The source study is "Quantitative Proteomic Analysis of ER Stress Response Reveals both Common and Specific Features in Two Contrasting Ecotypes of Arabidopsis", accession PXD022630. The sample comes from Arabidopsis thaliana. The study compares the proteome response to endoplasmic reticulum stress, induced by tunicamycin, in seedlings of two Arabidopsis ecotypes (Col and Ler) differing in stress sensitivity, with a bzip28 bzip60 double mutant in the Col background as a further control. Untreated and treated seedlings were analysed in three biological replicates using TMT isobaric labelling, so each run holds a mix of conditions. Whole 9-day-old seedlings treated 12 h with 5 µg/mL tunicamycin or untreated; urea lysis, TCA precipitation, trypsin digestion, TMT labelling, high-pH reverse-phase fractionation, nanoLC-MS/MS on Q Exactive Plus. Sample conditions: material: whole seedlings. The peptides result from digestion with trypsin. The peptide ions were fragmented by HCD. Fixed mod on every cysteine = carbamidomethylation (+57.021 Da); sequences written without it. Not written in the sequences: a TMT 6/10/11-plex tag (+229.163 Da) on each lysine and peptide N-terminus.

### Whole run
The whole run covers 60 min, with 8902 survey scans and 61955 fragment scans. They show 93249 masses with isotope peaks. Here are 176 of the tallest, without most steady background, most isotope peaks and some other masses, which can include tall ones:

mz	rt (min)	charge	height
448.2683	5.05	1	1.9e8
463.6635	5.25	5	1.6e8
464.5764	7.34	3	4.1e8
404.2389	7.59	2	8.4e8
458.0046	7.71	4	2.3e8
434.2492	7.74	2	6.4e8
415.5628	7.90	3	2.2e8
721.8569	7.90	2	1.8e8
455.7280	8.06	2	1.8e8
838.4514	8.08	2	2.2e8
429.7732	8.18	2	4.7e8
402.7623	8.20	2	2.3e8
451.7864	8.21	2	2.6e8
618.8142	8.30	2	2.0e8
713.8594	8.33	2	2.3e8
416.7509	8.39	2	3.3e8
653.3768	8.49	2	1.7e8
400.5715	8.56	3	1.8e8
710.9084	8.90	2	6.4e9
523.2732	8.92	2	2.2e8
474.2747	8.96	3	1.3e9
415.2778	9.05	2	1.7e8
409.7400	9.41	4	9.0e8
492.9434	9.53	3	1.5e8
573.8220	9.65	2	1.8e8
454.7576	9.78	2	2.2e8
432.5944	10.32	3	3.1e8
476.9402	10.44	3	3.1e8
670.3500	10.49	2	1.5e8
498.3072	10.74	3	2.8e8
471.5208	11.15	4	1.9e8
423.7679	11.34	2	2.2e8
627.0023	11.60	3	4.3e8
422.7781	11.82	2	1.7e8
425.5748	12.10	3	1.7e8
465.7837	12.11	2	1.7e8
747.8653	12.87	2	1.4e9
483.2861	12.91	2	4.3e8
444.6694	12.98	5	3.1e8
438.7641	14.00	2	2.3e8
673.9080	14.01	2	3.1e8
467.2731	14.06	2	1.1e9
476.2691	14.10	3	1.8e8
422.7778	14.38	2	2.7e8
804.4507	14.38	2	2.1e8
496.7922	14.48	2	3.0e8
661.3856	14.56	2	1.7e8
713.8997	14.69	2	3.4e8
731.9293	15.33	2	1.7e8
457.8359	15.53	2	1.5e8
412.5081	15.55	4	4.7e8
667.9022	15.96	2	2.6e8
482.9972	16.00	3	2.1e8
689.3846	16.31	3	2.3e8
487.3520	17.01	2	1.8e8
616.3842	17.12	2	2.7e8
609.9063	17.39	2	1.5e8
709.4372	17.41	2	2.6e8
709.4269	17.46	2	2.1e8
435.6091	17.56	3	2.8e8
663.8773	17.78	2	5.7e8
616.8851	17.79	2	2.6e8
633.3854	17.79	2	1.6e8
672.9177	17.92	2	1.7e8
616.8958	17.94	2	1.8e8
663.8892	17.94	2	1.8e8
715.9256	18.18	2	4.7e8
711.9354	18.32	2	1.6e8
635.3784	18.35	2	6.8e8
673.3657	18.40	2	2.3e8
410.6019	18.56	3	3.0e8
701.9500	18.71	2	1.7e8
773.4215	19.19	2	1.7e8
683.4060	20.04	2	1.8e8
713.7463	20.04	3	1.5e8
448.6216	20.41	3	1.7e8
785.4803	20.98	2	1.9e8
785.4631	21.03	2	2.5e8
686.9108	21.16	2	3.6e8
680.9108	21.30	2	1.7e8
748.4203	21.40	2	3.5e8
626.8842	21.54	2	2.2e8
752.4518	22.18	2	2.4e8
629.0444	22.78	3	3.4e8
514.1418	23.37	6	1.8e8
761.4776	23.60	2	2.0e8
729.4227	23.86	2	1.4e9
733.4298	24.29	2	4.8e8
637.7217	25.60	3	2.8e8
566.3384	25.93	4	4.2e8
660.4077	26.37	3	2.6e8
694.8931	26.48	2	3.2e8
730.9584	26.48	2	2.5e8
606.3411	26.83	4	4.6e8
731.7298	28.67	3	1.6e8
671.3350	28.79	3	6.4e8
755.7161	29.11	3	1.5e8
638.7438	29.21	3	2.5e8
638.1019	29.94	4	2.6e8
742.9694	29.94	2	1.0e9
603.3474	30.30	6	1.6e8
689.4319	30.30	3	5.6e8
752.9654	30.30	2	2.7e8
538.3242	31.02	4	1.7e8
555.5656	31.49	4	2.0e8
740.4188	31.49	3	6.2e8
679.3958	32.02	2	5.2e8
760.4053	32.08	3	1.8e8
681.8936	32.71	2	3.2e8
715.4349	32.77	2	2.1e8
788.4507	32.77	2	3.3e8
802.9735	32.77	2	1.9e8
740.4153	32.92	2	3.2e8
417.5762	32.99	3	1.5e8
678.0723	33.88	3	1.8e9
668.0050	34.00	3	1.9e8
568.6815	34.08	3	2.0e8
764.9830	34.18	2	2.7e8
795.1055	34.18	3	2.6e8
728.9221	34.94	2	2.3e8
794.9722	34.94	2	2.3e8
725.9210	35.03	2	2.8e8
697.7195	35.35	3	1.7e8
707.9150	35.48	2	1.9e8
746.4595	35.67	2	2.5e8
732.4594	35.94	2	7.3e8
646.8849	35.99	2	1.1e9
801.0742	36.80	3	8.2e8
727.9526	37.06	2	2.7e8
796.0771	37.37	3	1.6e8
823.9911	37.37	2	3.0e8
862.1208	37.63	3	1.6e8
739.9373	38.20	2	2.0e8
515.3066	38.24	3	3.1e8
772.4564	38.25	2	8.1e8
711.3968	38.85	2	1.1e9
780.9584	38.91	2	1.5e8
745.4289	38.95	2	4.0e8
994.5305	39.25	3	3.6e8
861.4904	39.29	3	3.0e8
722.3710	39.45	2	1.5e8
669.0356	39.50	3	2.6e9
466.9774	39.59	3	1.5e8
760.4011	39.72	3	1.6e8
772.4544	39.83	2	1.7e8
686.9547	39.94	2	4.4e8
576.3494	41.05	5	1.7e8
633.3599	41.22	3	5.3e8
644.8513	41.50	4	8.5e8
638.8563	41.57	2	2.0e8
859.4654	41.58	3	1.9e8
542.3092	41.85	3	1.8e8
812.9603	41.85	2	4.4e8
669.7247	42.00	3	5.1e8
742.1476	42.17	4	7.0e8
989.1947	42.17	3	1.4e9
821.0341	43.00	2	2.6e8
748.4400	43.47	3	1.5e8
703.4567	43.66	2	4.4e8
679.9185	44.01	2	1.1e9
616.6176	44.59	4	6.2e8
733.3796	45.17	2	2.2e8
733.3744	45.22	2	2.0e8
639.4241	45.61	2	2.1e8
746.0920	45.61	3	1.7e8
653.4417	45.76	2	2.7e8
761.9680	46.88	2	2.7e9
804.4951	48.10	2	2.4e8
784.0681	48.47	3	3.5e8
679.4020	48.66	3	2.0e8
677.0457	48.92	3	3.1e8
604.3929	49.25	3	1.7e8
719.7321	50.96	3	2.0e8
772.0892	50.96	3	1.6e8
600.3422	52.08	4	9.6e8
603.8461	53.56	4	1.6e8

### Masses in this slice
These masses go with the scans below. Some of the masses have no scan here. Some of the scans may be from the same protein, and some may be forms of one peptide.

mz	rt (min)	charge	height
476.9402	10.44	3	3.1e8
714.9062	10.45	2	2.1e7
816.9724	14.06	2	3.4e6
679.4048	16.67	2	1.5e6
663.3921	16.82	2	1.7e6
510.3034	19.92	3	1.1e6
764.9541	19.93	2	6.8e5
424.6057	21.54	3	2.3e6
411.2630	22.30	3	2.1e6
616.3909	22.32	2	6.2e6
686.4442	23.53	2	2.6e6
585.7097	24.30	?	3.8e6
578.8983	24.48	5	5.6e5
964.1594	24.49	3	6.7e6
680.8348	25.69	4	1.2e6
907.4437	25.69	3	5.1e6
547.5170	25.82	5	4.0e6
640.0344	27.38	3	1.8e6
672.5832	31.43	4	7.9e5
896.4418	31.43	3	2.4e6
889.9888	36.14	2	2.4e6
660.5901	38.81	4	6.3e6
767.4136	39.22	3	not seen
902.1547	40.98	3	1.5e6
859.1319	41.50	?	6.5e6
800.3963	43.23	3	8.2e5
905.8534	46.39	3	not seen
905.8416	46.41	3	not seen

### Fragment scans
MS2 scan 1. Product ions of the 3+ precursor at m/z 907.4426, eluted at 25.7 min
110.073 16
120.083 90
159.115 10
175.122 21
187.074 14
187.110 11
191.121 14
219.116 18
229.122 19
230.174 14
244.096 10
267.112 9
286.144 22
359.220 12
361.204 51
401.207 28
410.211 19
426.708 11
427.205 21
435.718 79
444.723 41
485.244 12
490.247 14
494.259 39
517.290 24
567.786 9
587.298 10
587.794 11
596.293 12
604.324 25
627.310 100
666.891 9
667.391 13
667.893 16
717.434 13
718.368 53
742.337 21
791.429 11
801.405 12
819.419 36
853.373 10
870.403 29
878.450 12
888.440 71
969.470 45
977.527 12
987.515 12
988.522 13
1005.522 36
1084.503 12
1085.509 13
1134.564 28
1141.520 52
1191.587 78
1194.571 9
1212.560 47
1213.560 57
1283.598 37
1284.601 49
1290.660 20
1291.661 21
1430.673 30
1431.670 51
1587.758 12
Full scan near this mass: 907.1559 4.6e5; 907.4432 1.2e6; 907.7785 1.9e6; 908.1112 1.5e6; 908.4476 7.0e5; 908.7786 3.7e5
Sequences that fit:
- EGTSNTSVEGVFAAGDVQDHEWR (very high, 99%)
From: NADPH-dependent thioredoxin reductase 3 (NTRC, O22229)
Matched peaks: 110.073 immonium H, 120.083 immonium F, 159.115 internal-SV-CO, 175.122 y1, 187.074 internal-EG, 187.110 internal-SV, 191.121 internal-FA-CO, 219.116 internal-FA, 229.122 internal-VE, 230.174 intact tag, 244.096 internal-QD, 267.112 internal-HE, 286.144 internal-VEG, 359.220 b1, 361.204 y2, 490.247 y3, 517.290 b3, 604.324 b4, 627.310 y4, 718.368 b5, 742.337 y5, 791.429 a6, 801.405 b6-H2O, 819.419 b6, 853.373 y6-NH3, 870.403 y6, 888.440 b7-H2O, 969.470 y7, 977.527 a8, 987.515 b8-H2O, 988.522 b8-H2O 13C, 1005.522 b8, 1084.503 y8, 1085.509 y8 13C, 1134.564 b9, 1141.520 y9, 1191.587 b10, 1212.560 y10, 1213.560 y10 13C, 1283.598 y11, 1284.601 y11 13C, 1290.660 b11, 1291.661 b11 13C, 1430.673 y12, 1431.670 y12 13C

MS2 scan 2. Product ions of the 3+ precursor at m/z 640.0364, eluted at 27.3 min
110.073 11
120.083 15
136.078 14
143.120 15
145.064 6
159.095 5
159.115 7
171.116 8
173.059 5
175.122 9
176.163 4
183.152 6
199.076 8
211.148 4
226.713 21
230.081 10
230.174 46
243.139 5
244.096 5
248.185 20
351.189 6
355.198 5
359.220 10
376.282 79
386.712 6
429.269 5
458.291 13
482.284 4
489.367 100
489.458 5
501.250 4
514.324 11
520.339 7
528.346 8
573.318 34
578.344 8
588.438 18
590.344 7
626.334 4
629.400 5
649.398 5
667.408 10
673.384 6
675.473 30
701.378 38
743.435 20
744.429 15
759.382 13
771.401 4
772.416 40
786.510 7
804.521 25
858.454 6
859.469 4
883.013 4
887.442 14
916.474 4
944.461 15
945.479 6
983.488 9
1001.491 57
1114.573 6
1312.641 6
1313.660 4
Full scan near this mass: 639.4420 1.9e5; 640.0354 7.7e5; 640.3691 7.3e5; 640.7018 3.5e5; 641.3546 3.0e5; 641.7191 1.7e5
Sequences that fit:
- EVDQAN(deam)GGIESVIK (very high, 99%)
From: MICOS complex subunit MIC60, mitochondrial (MIC60, Q9ASV5)
Matched peaks: 143.120 internal-GI-CO, 145.064 internal-N(deam)G-CO, 171.116 internal-GI, 173.059 internal-N(deam)G, 230.081 internal-N(deam)GG, 230.174 intact tag, 243.139 internal-IE, 244.096 internal-DQ, 359.220 b1, 376.282 y1, 458.291 b2, 489.367 y2, 573.318 b3, 588.438 y3, 673.384 y11^2+, 675.473 y4, 701.378 b4, 744.429 a5, 772.416 b5, 786.510 y5-H2O, 804.521 y5, 887.442 b6, 916.474 a7, 944.461 b7, 945.479 b7 13C, 983.488 b8-H2O, 1001.491 b8, 1114.573 b9, 1312.641 b11-H2O, 1313.660 b11-H2O 13C

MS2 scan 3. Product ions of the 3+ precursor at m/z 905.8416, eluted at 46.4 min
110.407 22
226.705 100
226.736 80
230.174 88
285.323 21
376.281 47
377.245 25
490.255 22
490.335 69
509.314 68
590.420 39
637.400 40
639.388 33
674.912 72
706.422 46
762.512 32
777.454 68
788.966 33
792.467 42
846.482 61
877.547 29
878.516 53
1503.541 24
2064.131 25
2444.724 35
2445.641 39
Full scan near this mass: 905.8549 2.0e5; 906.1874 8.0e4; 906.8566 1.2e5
Sequences that fit:
- SDLKDFLAIDDFDTATIK (high, 90%)
From: Ornithine transcarbamylase, chloroplastic (OTC, O50039)
Matched peaks: 230.174 intact tag, 376.281 y1, 509.314 b5^2+, 590.420 y3, 639.388 b7^2+, 674.912 b8^2+, 762.512 y5, 788.966 b10^2+, 846.482 b11^2+, 877.547 y6

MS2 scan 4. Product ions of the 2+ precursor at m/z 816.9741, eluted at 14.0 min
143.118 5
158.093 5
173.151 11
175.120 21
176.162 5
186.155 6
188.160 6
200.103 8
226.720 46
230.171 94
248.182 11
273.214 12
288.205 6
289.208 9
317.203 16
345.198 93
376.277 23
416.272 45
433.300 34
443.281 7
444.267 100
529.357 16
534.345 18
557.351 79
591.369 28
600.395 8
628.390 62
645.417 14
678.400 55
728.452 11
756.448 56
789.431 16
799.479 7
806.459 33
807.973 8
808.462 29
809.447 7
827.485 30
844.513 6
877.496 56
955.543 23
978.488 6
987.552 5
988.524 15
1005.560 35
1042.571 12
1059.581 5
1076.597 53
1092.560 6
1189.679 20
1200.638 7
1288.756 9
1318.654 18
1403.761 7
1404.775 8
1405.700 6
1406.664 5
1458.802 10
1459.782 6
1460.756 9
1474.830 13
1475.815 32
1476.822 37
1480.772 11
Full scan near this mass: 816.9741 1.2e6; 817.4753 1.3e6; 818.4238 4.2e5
Sequences that fit:
- DVIAQAQSGTGK (very high, 99%)
From: Eukaryotic initiation factor 4A-III homolog (EIF4A3, Q94A52) (or a close relative)
Matched peaks: 200.103 internal-AQ, 230.171 intact tag, 317.203 a1, 345.198 b1, 376.277 y1, 416.272 a2, 433.300 y2, 444.267 b2, 529.357 a3, 534.345 y3, 557.351 b3, 591.369 y4, 600.395 a4, 628.390 b4, 678.400 y5, 728.452 a5, 756.448 b5, 789.431 y6-NH3, 799.479 a6, 806.459 y6, 807.973 precursor-H2O^2+, 808.462 precursor-NH3^2+, 827.485 b6, 877.496 y7, 955.543 b7, 987.552 y8-H2O, 988.524 y8-NH3, 1005.560 y8, 1042.571 b8, 1076.597 y9, 1189.679 y10, 1200.638 b10, 1288.756 y11

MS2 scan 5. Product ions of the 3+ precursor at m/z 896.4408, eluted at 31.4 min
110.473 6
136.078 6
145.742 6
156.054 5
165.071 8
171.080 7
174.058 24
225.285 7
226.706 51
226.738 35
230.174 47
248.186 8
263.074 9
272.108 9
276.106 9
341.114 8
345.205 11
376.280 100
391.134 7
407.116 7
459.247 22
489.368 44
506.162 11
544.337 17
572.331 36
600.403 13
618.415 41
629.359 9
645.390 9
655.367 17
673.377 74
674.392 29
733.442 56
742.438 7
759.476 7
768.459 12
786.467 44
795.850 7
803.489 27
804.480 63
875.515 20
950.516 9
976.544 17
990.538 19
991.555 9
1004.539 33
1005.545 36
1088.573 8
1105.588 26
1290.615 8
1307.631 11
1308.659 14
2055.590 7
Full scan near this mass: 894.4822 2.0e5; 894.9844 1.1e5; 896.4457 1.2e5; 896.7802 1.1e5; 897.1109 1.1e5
Sequences that fit:
- DNLTLW(diox)TSDM(ox)QDDAADEIK (high, 90%)
From: 14-3-3-like protein GF14 omega (GRF2, Q01525)
Matched peaks: 230.174 intact tag, 263.074 internal-DM(ox), 276.106 internal-M(ox)Q, 345.205 b1, 376.280 y1, 391.134 internal-DM(ox)Q, 459.247 b2, 489.368 y2, 506.162 internal-DM(ox)QD, 544.337 a3, 572.331 b3, 600.403 y3-H2O, 618.415 y3, 645.390 a4, 655.367 b4-H2O, 673.377 b4, 733.442 y4, 768.459 b5-H2O, 786.467 b5, 804.480 y5, 875.515 y6, 976.544 a6, 990.538 y7, 991.555 y7 13C, 1004.539 b6, 1005.545 b6 13C, 1088.573 b7-NH3, 1105.588 b7, 1290.615 b9-NH3, 1307.631 b9

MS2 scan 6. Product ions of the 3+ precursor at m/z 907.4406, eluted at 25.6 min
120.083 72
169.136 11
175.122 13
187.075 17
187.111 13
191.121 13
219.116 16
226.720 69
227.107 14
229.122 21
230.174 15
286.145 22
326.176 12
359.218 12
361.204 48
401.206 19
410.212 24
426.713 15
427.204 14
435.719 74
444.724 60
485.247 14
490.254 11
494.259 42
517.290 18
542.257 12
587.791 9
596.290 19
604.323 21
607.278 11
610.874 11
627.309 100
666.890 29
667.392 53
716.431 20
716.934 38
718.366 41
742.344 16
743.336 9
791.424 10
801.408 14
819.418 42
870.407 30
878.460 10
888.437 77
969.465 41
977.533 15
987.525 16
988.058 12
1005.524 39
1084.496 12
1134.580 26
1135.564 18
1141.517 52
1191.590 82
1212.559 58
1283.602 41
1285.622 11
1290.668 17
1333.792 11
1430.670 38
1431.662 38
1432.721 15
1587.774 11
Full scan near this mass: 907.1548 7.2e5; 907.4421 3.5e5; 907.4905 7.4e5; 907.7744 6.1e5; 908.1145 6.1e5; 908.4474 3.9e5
The same precursor as scan 1 and at about the same time. The peaks in common include scan 1's y5, y6, y7, y8, y9, y10, y11 and y12.
Sequences that fit:
- EGTSNTSVEGVFAAGDVQDHEWR (very high, 99%)
From: NADPH-dependent thioredoxin reductase 3 (NTRC, O22229)
Matched peaks: 120.083 immonium F, 175.122 y1, 187.075 internal-EG, 187.111 internal-SV, 191.121 internal-FA-CO, 219.116 internal-FA, 229.122 internal-VE, 230.174 intact tag, 286.145 internal-VEG, 359.218 b1, 361.204 y2, 485.247 y7^2+, 490.254 y3, 517.290 b3, 604.323 b4, 627.309 y4, 718.366 b5, 742.344 y5, 743.336 y5 13C, 791.424 a6, 801.408 b6-H2O, 819.418 b6, 870.407 y6, 888.437 b7-H2O, 969.465 y7, 977.533 a8, 987.525 b8-H2O, 1005.524 b8, 1084.496 y8, 1134.580 b9, 1141.517 y9, 1191.590 b10, 1212.559 y10, 1283.602 y11, 1290.668 b11, 1430.670 y12, 1431.662 y12 13C

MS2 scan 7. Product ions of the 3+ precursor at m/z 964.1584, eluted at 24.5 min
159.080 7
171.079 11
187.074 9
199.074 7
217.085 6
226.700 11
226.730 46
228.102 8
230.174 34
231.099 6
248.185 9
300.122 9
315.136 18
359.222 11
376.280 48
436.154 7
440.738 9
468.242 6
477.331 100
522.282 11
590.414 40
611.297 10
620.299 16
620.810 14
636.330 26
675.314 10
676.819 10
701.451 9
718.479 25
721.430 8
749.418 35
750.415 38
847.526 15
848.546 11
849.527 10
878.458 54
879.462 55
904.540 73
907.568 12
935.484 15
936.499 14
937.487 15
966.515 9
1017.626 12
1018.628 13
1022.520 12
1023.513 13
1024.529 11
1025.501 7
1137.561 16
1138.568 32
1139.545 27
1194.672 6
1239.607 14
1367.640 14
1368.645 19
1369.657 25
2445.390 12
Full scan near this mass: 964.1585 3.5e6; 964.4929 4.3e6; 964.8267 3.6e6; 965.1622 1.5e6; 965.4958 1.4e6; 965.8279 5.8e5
Sequences that fit:
- EYNLEGSDTESTGSSSIGEQITK (very high, 99%)
From: MICOS complex subunit MIC60, mitochondrial (MIC60, Q9ASV5)
Matched peaks: 159.080 internal-TG, 187.074 internal-EG, 199.074 internal-DT-H2O, 217.085 internal-DT, 230.174 intact tag, 231.099 internal-TE, 315.136 internal-GEQ, 359.222 b1, 376.280 y1, 477.331 y2, 522.282 b2, 590.414 y3, 636.330 b3, 701.451 y4-NH3, 718.479 y4, 721.430 a4, 749.418 b4, 847.526 y5, 878.458 b5, 879.462 b5 13C, 904.540 y6, 935.484 b6, 936.499 b6 13C, 937.487 b6 13C2, 1017.626 y7, 1018.628 y7 13C, 1022.520 b7, 1023.513 b7 13C, 1024.529 b7 13C2, 1137.561 b8, 1367.640 b10, 1368.645 b10 13C, 1369.657 b10 13C2

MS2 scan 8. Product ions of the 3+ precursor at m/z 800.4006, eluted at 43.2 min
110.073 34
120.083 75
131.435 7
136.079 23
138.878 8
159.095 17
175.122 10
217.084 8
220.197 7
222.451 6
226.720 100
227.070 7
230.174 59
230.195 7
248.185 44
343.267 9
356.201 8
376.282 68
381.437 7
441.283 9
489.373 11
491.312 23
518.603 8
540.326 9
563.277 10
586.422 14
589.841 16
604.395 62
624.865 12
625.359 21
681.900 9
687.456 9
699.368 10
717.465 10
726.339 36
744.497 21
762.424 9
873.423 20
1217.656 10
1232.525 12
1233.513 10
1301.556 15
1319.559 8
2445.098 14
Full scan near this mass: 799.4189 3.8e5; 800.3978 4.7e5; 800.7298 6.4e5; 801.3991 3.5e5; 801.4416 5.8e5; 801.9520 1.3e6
Sequences that fit:
- DMSYFEDDSFDTIIDK (very high, 99%)
From: Methyltransferase type 11 domain-containing protein (AXX17_At3g55280, A0A178VAV5)
Matched peaks: 120.083 immonium F, 136.079 immonium Y, 230.174 intact tag, 376.282 y1, 491.312 y2, 563.277 b3, 604.395 y3, 699.368 y10^2+, 717.465 y4, 726.339 b4, 873.423 b5, 1232.525 b8, 1233.513 b8 13C, 1301.556 b9-H2O, 1319.559 b9

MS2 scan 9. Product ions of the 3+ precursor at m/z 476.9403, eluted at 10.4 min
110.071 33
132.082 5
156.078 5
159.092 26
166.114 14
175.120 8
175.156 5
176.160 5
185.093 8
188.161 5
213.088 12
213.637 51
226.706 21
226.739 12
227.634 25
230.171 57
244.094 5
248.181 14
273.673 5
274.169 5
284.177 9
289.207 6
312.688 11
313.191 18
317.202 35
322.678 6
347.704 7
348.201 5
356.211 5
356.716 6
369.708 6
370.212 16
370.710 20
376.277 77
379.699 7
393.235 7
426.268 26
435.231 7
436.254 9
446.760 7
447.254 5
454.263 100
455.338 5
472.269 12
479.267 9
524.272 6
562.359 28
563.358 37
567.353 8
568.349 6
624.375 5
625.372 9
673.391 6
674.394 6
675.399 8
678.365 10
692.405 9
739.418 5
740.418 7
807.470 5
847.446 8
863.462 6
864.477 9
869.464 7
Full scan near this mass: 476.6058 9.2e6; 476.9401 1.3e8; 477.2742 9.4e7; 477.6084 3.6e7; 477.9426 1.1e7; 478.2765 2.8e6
Sequences that fit:
- SHLGNEWK (very high, 99%)
From: Small ribosomal subunit protein uS12y (RPS23B, P49201)
Matched peaks: 110.071 immonium H, 159.092 immonium W, 227.634 b2^2+, 230.171 intact tag, 244.094 internal-NE, 284.177 b3^2+, 289.207 a1, 312.688 b4^2+, 317.202 b1, 369.708 b5^2+, 376.277 y1, 426.268 a2, 436.254 b2-H2O, 454.263 b2, 479.267 y6-H2O^2+, 562.359 y2, 567.353 b3, 568.349 b3 13C, 624.375 b4, 673.391 y3-H2O

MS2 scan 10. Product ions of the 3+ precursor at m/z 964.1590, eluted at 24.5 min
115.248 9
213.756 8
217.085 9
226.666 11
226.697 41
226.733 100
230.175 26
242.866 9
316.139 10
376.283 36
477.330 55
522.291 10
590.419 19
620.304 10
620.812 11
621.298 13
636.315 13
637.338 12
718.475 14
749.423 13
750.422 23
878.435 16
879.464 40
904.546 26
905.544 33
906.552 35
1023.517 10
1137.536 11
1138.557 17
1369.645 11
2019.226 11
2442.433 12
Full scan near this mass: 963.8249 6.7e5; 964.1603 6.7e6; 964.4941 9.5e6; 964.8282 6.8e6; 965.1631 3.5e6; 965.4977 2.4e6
Same precursor as scan 7 and at about the same time. Shared peaks include scan 7's b3, b4, b8, y1, y2, y3, y4 and y6.
Sequences that fit:
- EYNLEGSDTESTGSSSIGEQITK (high, 90%)
From: MICOS complex subunit MIC60, mitochondrial (MIC60, Q9ASV5)
Matched peaks: 230.175 intact tag, 376.283 y1, 477.330 y2, 522.291 b2, 590.419 y3, 636.315 b3, 718.475 y4, 749.423 b4, 878.435 b5, 904.546 y6, 1137.536 b8

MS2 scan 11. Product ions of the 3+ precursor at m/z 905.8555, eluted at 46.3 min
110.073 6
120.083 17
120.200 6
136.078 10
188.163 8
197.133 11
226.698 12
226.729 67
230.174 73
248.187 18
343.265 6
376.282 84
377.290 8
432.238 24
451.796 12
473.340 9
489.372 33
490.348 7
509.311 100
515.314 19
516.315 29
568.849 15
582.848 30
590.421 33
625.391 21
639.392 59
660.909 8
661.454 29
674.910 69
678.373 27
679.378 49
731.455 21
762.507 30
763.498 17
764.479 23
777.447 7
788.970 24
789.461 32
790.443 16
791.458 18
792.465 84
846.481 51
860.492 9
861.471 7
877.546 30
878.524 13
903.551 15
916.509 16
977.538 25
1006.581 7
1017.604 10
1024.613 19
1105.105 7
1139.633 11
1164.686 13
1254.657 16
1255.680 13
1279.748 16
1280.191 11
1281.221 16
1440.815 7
The same precursor as scan 3 and at about the same time. Shared peaks include that scan's b7^2+, b8^2+, b10^2+, b11^2+, y1, y3, y5 and y6.
Sequences that fit:
- SDLKDFLAIDDFDTATIK (very high, 99%)
From: Ornithine transcarbamylase, chloroplastic (OTC, O50039)
Matched peaks: 120.083 immonium F, 230.174 intact tag, 376.282 y1, 377.290 y1 13C, 432.238 b2, 451.796 b4^2+, 489.372 y2, 509.311 b5^2+, 582.848 b6^2+, 590.421 y3, 639.392 b7^2+, 661.454 y4, 674.910 b8^2+, 731.455 b9^2+, 762.507 y5, 763.498 y5 13C, 788.970 b10^2+, 789.461 b10^2+ 13C, 846.481 b11^2+, 877.546 y6, 977.538 b13^2+, 1006.581 y7-H2O, 1017.604 b5, 1024.613 y7, 1105.105 b16-H2O^2+, 1139.633 y8, 1164.686 b6, 1254.657 y9, 1255.680 y9 13C

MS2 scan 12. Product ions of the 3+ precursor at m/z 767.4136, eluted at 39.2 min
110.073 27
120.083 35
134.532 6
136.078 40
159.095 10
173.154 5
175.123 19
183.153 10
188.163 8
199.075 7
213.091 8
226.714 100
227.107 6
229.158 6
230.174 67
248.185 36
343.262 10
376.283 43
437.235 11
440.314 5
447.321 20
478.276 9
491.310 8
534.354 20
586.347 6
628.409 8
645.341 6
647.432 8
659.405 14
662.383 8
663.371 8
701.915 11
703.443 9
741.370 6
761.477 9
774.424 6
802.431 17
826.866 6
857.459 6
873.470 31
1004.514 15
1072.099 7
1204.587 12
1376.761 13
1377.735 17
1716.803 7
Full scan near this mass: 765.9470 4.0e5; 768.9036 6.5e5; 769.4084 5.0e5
Sequences that fit:
- NELSEAMAEYTANLSAK (very high, 99%)
From: Probable 6-phosphogluconolactonase 5 (PGL5, Q8LEV7)
Matched peaks: 136.078 immonium Y, 230.174 intact tag, 376.283 y1, 447.321 y2, 534.354 y3, 586.347 b3, 647.432 y4, 761.477 y5, 774.424 a5, 802.431 b5, 873.470 b6, 1004.514 b7, 1204.587 b9

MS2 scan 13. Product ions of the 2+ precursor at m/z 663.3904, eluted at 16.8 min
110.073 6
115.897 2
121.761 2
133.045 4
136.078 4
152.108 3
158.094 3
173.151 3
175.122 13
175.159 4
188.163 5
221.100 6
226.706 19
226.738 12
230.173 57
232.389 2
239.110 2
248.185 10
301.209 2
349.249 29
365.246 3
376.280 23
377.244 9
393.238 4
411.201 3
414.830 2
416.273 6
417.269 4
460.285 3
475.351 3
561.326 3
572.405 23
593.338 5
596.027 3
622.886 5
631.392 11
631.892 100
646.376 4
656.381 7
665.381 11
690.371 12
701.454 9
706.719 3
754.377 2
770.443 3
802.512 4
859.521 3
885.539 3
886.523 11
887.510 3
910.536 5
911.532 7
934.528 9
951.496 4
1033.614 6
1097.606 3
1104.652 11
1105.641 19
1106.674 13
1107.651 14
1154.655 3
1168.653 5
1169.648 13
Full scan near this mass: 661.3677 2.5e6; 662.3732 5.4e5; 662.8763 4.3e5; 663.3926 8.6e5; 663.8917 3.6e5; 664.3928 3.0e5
Sequences that fit:
- FM(ox)TEPVK (very high, 99%)
From: Eukaryotic initiation factor 4A-III homolog (EIF4A3, Q94A52)
Matched peaks: 230.173 intact tag, 349.249 a1, 376.280 y1, 377.244 b1, 393.238 y5-NH3^2+, 460.285 b2-CH4SO, 475.351 y2, 561.326 b3-CH4SO, 572.405 y3, 631.392 precursor-CH4SO^2+, 690.371 b4-CH4SO, 701.454 y4, 754.377 b4, 885.539 y6-CH4SO

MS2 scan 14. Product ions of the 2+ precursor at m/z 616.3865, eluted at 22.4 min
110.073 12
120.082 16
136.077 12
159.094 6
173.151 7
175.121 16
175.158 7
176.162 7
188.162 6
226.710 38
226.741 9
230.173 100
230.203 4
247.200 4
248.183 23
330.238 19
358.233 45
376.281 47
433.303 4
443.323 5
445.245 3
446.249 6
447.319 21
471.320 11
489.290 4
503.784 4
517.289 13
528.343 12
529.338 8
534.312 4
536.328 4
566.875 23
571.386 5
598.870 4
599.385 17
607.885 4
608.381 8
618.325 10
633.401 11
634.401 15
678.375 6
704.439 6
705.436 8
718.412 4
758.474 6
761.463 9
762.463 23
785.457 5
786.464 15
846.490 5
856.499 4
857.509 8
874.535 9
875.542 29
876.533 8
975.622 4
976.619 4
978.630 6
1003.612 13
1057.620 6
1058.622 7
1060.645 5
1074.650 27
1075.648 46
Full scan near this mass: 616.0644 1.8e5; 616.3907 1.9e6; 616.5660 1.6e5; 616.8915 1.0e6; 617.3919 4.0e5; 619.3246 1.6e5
Sequences that fit:
- QLGAWAK (very high, 99%)
From: T-complex protein 1 subunit delta (CCT4, Q9LV21)
Matched peaks: 159.094 immonium W, 230.173 intact tag, 330.238 a1, 358.233 b1, 376.281 y1, 443.323 a2, 447.319 y2, 471.320 b2, 528.343 b3, 529.338 b3 13C, 571.386 a4, 599.385 b4, 633.401 y3, 704.439 y4, 761.463 y5, 785.457 b5, 856.499 b6

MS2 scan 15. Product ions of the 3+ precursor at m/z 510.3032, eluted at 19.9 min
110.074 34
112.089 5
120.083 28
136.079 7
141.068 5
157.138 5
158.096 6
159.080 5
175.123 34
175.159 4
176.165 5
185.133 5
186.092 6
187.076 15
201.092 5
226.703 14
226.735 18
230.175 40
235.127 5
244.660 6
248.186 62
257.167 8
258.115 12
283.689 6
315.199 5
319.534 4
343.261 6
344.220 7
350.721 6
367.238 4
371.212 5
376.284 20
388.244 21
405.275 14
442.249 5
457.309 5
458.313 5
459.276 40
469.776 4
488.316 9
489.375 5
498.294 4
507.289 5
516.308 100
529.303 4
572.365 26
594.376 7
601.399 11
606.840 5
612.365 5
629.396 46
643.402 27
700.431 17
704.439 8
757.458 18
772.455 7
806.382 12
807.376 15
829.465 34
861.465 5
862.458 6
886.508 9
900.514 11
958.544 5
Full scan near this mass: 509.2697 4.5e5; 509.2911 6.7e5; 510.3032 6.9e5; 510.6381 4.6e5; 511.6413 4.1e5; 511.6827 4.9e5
Sequences that fit:
- GTQLAGEAIANVR (very high, 99%)
From: ABC transporter B family member 1 (ABCB1, Q9ZR72)
Matched peaks: 112.089 immonium R-NH3, 157.138 internal-LA-CO, 158.096 y1-NH3, 159.080 internal-GE-CO, 175.123 y1, 185.133 internal-LA, 186.092 internal-AN, 187.076 internal-GE, 201.092 internal-EA, 230.175 intact tag, 257.167 y2-NH3, 258.115 internal-AGE, 371.212 y3-NH3, 388.244 b2, 442.249 y4-NH3, 459.276 y4, 488.316 a3, 498.294 b3-H2O, 507.289 y10^2+, 516.308 b3, 572.365 y5, 601.399 a4, 612.365 b4-NH3, 629.396 b4, 643.402 y6, 700.431 b5, 757.458 b6, 772.455 y7, 829.465 y8, 886.508 b7, 900.514 y9

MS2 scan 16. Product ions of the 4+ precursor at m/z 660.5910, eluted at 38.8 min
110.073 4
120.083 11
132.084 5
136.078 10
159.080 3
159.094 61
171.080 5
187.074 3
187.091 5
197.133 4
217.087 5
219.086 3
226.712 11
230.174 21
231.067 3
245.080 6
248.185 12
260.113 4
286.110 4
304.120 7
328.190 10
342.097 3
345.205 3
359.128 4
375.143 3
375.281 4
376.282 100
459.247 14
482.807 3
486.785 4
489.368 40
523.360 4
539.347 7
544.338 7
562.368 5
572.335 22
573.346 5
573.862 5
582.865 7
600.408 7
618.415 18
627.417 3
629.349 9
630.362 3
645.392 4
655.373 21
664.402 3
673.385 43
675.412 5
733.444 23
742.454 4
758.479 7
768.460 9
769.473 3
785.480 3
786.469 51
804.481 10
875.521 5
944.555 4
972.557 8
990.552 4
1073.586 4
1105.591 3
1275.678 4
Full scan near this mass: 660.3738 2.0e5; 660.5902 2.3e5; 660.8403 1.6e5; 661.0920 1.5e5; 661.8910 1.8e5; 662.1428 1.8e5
Against scan 5, this peptide measures about 47.97 Da lighter. The peaks in common include scan 5's b5, y1, y2, y3, y4, y5, y6 and y7.
Sequences that fit:
- DNLTLWTSDMQDDAADEIK (very high, 99%)
From: 14-3-3-like protein GF14 omega (GRF2, Q01525)
Matched peaks: 159.080 internal-DA-CO, 159.094 immonium W, 187.074 internal-DA, 217.087 internal-DE-CO, 230.174 intact tag, 231.067 internal-DD, 245.080 internal-DE, 260.113 internal-MQ, 286.110 internal-TSD-H2O, 304.120 internal-TSD, 345.205 b1, 359.128 internal-QDD, 375.143 internal-DMQ, 376.282 y1, 459.247 b2, 489.368 y2, 544.338 a3, 572.335 b3, 573.346 b3 13C, 600.408 y3-H2O, 618.415 y3, 645.392 a4, 655.373 b4-H2O, 673.385 b4, 733.444 y4, 758.479 a5, 768.460 b5-H2O, 769.473 b5-H2O 13C, 786.469 b5, 804.481 y5, 875.521 y6, 944.555 a6, 972.557 b6, 990.552 y7, 1105.591 y8, 1275.678 b9

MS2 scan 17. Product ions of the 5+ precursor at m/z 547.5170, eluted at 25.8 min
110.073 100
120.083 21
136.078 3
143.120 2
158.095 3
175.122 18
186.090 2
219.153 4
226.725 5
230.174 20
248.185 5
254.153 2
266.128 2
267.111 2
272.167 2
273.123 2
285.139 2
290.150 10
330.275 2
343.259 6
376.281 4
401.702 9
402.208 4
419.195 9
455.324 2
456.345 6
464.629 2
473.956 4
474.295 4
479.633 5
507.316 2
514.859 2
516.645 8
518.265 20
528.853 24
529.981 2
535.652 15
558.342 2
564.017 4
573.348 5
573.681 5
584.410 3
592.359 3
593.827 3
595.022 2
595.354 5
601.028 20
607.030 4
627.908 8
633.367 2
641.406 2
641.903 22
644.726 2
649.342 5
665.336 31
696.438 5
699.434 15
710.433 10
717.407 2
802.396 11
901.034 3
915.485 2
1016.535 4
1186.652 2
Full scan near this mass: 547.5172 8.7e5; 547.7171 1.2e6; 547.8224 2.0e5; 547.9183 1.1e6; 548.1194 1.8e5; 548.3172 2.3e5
Sequences that fit:
- LLQDKPEHQGLTLHFVEDR (very high, 99%)
From: Ribosomal RNA small subunit methyltransferase G (At2g45990, A0A178W200)
Matched peaks: 110.073 immonium H, 120.083 immonium F, 158.095 y1-NH3, 175.122 y1, 186.090 internal-QG, 230.174 intact tag, 254.153 internal-GLT-H2O, 266.128 internal-HQ, 267.111 internal-EH, 272.167 internal-GLT, 273.123 y2-NH3, 285.139 internal-HF, 290.150 y2, 343.259 b1, 401.702 y6^2+, 402.208 y6^2+ 13C, 419.195 y3, 455.324 internal-KP, 456.345 b2, 473.956 b8^3+, 474.295 b8^3+ 13C, 516.645 b9^3+, 518.265 y4, 528.853 b5^2+, 535.652 b10^3+, 573.348 b11^3+, 573.681 b11^3+ 13C, 584.410 b3, 593.827 y10^2+, 607.030 b12^3+, 641.903 b7^2+, 644.726 b13^3+, 649.342 y11-NH3^2+, 665.336 y5, 699.434 b4, 710.433 b8^2+, 802.396 y6, 901.034 b12-H2O^2+, 915.485 y7, 1016.535 y8

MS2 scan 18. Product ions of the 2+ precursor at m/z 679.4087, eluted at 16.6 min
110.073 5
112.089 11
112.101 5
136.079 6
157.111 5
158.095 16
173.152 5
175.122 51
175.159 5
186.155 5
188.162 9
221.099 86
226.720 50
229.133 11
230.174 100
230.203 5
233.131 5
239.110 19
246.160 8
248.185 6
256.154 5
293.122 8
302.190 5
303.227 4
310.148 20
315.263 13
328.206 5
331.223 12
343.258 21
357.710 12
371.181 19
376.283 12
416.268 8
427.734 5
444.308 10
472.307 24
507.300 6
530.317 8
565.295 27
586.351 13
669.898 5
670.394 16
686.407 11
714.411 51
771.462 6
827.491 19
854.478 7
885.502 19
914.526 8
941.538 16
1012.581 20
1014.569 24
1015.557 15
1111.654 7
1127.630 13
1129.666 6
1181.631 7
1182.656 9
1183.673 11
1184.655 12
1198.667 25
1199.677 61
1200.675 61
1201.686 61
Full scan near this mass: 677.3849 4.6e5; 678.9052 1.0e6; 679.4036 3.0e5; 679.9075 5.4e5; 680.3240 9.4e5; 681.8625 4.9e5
Sequences that fit:
- LENQINAVAR at M+1 (very high, 99%)
From: hypothetical protein (AT9943_LOCUS8960, A0A7G2EF38)
Matched peaks: 112.089 immonium R-NH3, 157.111 y1-H2O, 158.095 y1-NH3, 175.122 y1, 229.133 y2-NH3, 230.174 intact tag, 246.160 y2, 315.263 a1, 328.206 y3-NH3, 343.258 b1, 416.268 y4, 444.308 a2, 472.307 b2, 530.317 y5, 586.351 b3, 669.898 precursor-H2O^2+, 670.394 precursor-NH3^2+, 686.407 a4, 714.411 b4, 771.462 y7, 827.491 b5, 885.502 y8, 941.538 b6, 1012.581 b7, 1111.654 b8

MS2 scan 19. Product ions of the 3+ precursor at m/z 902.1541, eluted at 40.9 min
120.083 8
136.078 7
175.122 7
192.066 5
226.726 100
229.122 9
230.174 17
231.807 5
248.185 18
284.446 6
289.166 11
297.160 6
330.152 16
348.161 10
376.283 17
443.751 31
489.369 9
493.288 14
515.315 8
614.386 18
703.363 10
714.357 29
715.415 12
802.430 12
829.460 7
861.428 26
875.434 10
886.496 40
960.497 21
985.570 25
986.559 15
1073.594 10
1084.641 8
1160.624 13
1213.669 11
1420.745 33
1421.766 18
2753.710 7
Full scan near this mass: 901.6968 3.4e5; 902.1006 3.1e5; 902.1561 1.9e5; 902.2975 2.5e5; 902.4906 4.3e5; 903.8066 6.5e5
Sequences that fit:
- GVEVTNGVVEAPYSIVFPQAENR (very high, 99%)
From: Ornithine transcarbamylase, chloroplastic (OTC, O50039)
Matched peaks: 120.083 immonium F, 136.078 immonium Y, 175.122 y1, 229.122 internal-VE, 230.174 intact tag, 289.166 y2, 297.160 internal-PQA, 330.152 internal-PYS-H2O, 348.161 internal-PYS, 515.315 b3, 614.386 b4, 714.357 y6, 715.415 b5, 802.430 y14-NH3^2+, 829.460 b6, 861.428 y7, 886.496 b7, 960.497 y8, 985.570 b8, 986.559 b8 13C, 1073.594 y9, 1084.641 b9, 1160.624 y10, 1213.669 b10, 1420.745 y12, 1421.766 y12 13C

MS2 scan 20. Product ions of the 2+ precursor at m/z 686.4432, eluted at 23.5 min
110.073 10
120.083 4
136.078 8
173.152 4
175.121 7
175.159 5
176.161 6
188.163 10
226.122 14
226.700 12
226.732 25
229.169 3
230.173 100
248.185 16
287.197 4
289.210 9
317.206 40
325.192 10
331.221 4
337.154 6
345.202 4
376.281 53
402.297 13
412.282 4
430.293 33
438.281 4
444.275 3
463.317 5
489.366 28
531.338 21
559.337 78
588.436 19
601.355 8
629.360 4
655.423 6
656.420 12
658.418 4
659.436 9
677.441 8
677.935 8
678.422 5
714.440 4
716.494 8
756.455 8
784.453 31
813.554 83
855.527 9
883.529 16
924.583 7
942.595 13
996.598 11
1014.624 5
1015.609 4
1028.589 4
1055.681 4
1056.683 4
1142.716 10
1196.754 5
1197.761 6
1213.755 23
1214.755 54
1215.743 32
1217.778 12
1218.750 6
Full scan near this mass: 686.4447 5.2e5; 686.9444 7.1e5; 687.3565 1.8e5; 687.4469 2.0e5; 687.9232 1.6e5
Sequences that fit:
- SIEPQVLK (very high, 99%)
From: Nucleotide exchange factor Fes1 domain-containing protein (AN1_LOCUS15560, A0A654FF51)
Matched peaks: 226.122 internal-PQ, 230.173 intact tag, 289.210 a1, 317.206 b1, 325.192 internal-PQV, 376.281 y1, 402.297 a2, 412.282 b2-H2O, 430.293 b2, 438.281 internal-PQVL, 489.366 y2, 531.338 a3, 559.337 b3, 588.436 y3, 677.441 precursor-H2O^2+, 677.935 precursor-NH3^2+, 716.494 y4, 756.455 a5, 784.453 b5, 813.554 y5, 855.527 a6, 883.529 b6, 924.583 y6-H2O, 942.595 y6, 996.598 b7, 1055.681 y7, 1056.683 y7 13C

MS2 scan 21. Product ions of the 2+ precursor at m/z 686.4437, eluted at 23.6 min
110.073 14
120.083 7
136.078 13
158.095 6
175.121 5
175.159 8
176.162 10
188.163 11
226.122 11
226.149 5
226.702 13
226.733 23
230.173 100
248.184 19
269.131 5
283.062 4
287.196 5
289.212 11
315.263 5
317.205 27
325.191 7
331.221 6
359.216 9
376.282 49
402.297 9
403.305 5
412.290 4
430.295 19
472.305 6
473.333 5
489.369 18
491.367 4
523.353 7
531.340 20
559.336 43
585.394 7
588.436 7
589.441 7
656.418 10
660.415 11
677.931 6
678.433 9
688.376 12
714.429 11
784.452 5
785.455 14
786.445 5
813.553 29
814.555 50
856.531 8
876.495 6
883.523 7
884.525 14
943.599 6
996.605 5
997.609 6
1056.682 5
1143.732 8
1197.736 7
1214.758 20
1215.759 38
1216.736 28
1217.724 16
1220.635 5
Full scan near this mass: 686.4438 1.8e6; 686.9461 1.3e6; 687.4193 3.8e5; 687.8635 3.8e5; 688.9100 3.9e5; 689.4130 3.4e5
The same precursor as scan 20 and at about the same time. Recurring here: scan 20's b3, b5, b6, b7, y1, y2, y3 and y5.
Sequences that fit:
- SIEPQVLK (very high, 99%)
From: Nucleotide exchange factor Fes1 domain-containing protein (AN1_LOCUS15560, A0A654FF51)
Matched peaks: 230.173 intact tag, 289.212 a1, 317.205 b1, 325.191 internal-PQV, 376.282 y1, 402.297 a2, 403.305 a2 13C, 412.290 b2-H2O, 430.295 b2, 489.369 y2, 531.340 a3, 559.336 b3, 588.436 y3, 677.931 precursor-NH3^2+, 678.433 precursor-NH3^2+ 13C, 784.452 b5, 813.553 y5, 883.523 b6, 996.605 b7, 997.609 b7 13C

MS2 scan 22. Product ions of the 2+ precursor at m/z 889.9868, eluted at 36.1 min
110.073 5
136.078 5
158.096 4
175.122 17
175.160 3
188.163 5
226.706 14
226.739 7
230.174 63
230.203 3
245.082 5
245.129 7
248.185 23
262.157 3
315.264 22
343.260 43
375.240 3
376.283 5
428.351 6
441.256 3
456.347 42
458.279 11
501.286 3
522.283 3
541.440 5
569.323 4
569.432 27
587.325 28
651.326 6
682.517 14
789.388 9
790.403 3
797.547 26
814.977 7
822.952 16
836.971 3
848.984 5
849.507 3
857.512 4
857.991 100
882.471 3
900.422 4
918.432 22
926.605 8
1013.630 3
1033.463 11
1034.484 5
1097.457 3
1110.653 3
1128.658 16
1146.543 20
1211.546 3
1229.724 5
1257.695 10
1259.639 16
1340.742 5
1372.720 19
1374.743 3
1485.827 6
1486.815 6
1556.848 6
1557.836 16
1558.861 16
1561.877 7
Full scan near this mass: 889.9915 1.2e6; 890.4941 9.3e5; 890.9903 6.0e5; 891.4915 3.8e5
Sequences that fit:
- LLILDESDEM(ox)LSR (very high, 99%)
From: Eukaryotic initiation factor 4A-III homolog (EIF4A3, Q94A52)
Matched peaks: 158.096 y1-NH3, 175.122 y1, 230.174 intact tag, 245.129 y2-NH3, 262.157 y2, 315.264 a1, 343.260 b1, 375.240 y3, 428.351 a2, 456.347 b2, 458.279 y4-CH4SO, 522.283 y4, 541.440 a3, 569.432 b3, 587.325 y5-CH4SO, 651.326 y5, 682.517 b4, 789.388 y7-CH4SO, 790.403 y7-CH4SO 13C, 797.547 b5, 857.991 precursor-CH4SO^2+, 918.432 y8-CH4SO, 926.605 b6, 1013.630 b7, 1033.463 y9-CH4SO, 1034.484 y9-CH4SO 13C, 1097.457 y9, 1110.653 b8-H2O, 1128.658 b8, 1146.543 y10-CH4SO, 1257.695 b9, 1259.639 y11-CH4SO, 1340.742 b10-CH4SO, 1372.720 y12-CH4SO

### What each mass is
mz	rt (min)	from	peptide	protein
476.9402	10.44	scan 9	SHLGNEWK	RPS23B
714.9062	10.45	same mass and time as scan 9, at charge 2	SHLGNEWK	RPS23B
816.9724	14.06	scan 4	DVIAQAQSGTGK	EIF4A3 (or a close relative)
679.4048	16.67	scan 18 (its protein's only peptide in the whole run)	LENQINAVAR at M+1	hypothetical protein (A0A7G2EF38) (rests on one peptide)
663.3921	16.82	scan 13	FM(ox)TEPVK	EIF4A3
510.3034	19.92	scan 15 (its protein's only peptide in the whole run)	GTQLAGEAIANVR	ABCB1 (rests on one peptide)
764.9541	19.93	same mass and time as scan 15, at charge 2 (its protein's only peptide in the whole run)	GTQLAGEAIANVR	ABCB1 (rests on one peptide)
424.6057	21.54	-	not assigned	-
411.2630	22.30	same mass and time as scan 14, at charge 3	QLGAWAK	CCT4
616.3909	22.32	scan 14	QLGAWAK	CCT4
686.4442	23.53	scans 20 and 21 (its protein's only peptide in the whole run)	SIEPQVLK	Nucleotide exchange factor Fes1 domain-containing protein (A0A654FF51) (rests on one peptide)
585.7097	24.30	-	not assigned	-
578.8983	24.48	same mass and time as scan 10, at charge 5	EYNLEGSDTESTGSSSIGEQITK	MIC60
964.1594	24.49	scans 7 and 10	EYNLEGSDTESTGSSSIGEQITK	MIC60
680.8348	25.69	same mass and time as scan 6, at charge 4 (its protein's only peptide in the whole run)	EGTSNTSVEGVFAAGDVQDHEWR	NTRC (rests on one peptide)
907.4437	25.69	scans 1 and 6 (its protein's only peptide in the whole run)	EGTSNTSVEGVFAAGDVQDHEWR	NTRC (rests on one peptide)
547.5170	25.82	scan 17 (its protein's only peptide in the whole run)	LLQDKPEHQGLTLHFVEDR	Ribosomal RNA small subunit methyltransferase G (A0A178W200) (rests on one peptide)
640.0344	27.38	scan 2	EVDQAN(deam)GGIESVIK	MIC60
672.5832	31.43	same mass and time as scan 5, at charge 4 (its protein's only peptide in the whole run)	DNLTLW(diox)TSDM(ox)QDDAADEIK	GRF2 (rests on one peptide)
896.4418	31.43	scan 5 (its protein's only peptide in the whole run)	DNLTLW(diox)TSDM(ox)QDDAADEIK	GRF2 (rests on one peptide)
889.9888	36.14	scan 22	LLILDESDEM(ox)LSR	EIF4A3
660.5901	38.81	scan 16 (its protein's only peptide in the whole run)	DNLTLWTSDMQDDAADEIK	GRF2 (rests on one peptide)
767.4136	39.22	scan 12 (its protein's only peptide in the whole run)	NELSEAMAEYTANLSAK	PGL5 (rests on one peptide)
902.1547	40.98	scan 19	GVEVTNGVVEAPYSIVFPQAENR	OTC
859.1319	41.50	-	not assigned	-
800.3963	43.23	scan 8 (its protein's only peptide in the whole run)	DMSYFEDDSFDTIIDK	Methyltransferase type 11 domain-containing protein (A0A178VAV5) (rests on one peptide)
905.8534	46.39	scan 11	SDLKDFLAIDDFDTATIK	OTC
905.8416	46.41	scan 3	SDLKDFLAIDDFDTATIK	OTC

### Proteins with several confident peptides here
- Scans 2, 7 and 10: 2 peptides of MICOS complex subunit MIC60, mitochondrial (MIC60, Q9ASV5). These scans cover residues 280-302 and 576-589 of its 650 residues.
- Scans 3, 11 and 19: 2 peptides of Ornithine transcarbamylase, chloroplastic (OTC, O50039). These scans cover residues 70-87 and 339-361 of its 375 residues.
- Scans 4, 13 and 22: 3 peptides of Eukaryotic initiation factor 4A-III homolog (EIF4A3, Q94A52). These scans cover residues 74-85, 180-192 and 229-235 of its 408 residues. 1 of the peptides could also come from a close relative.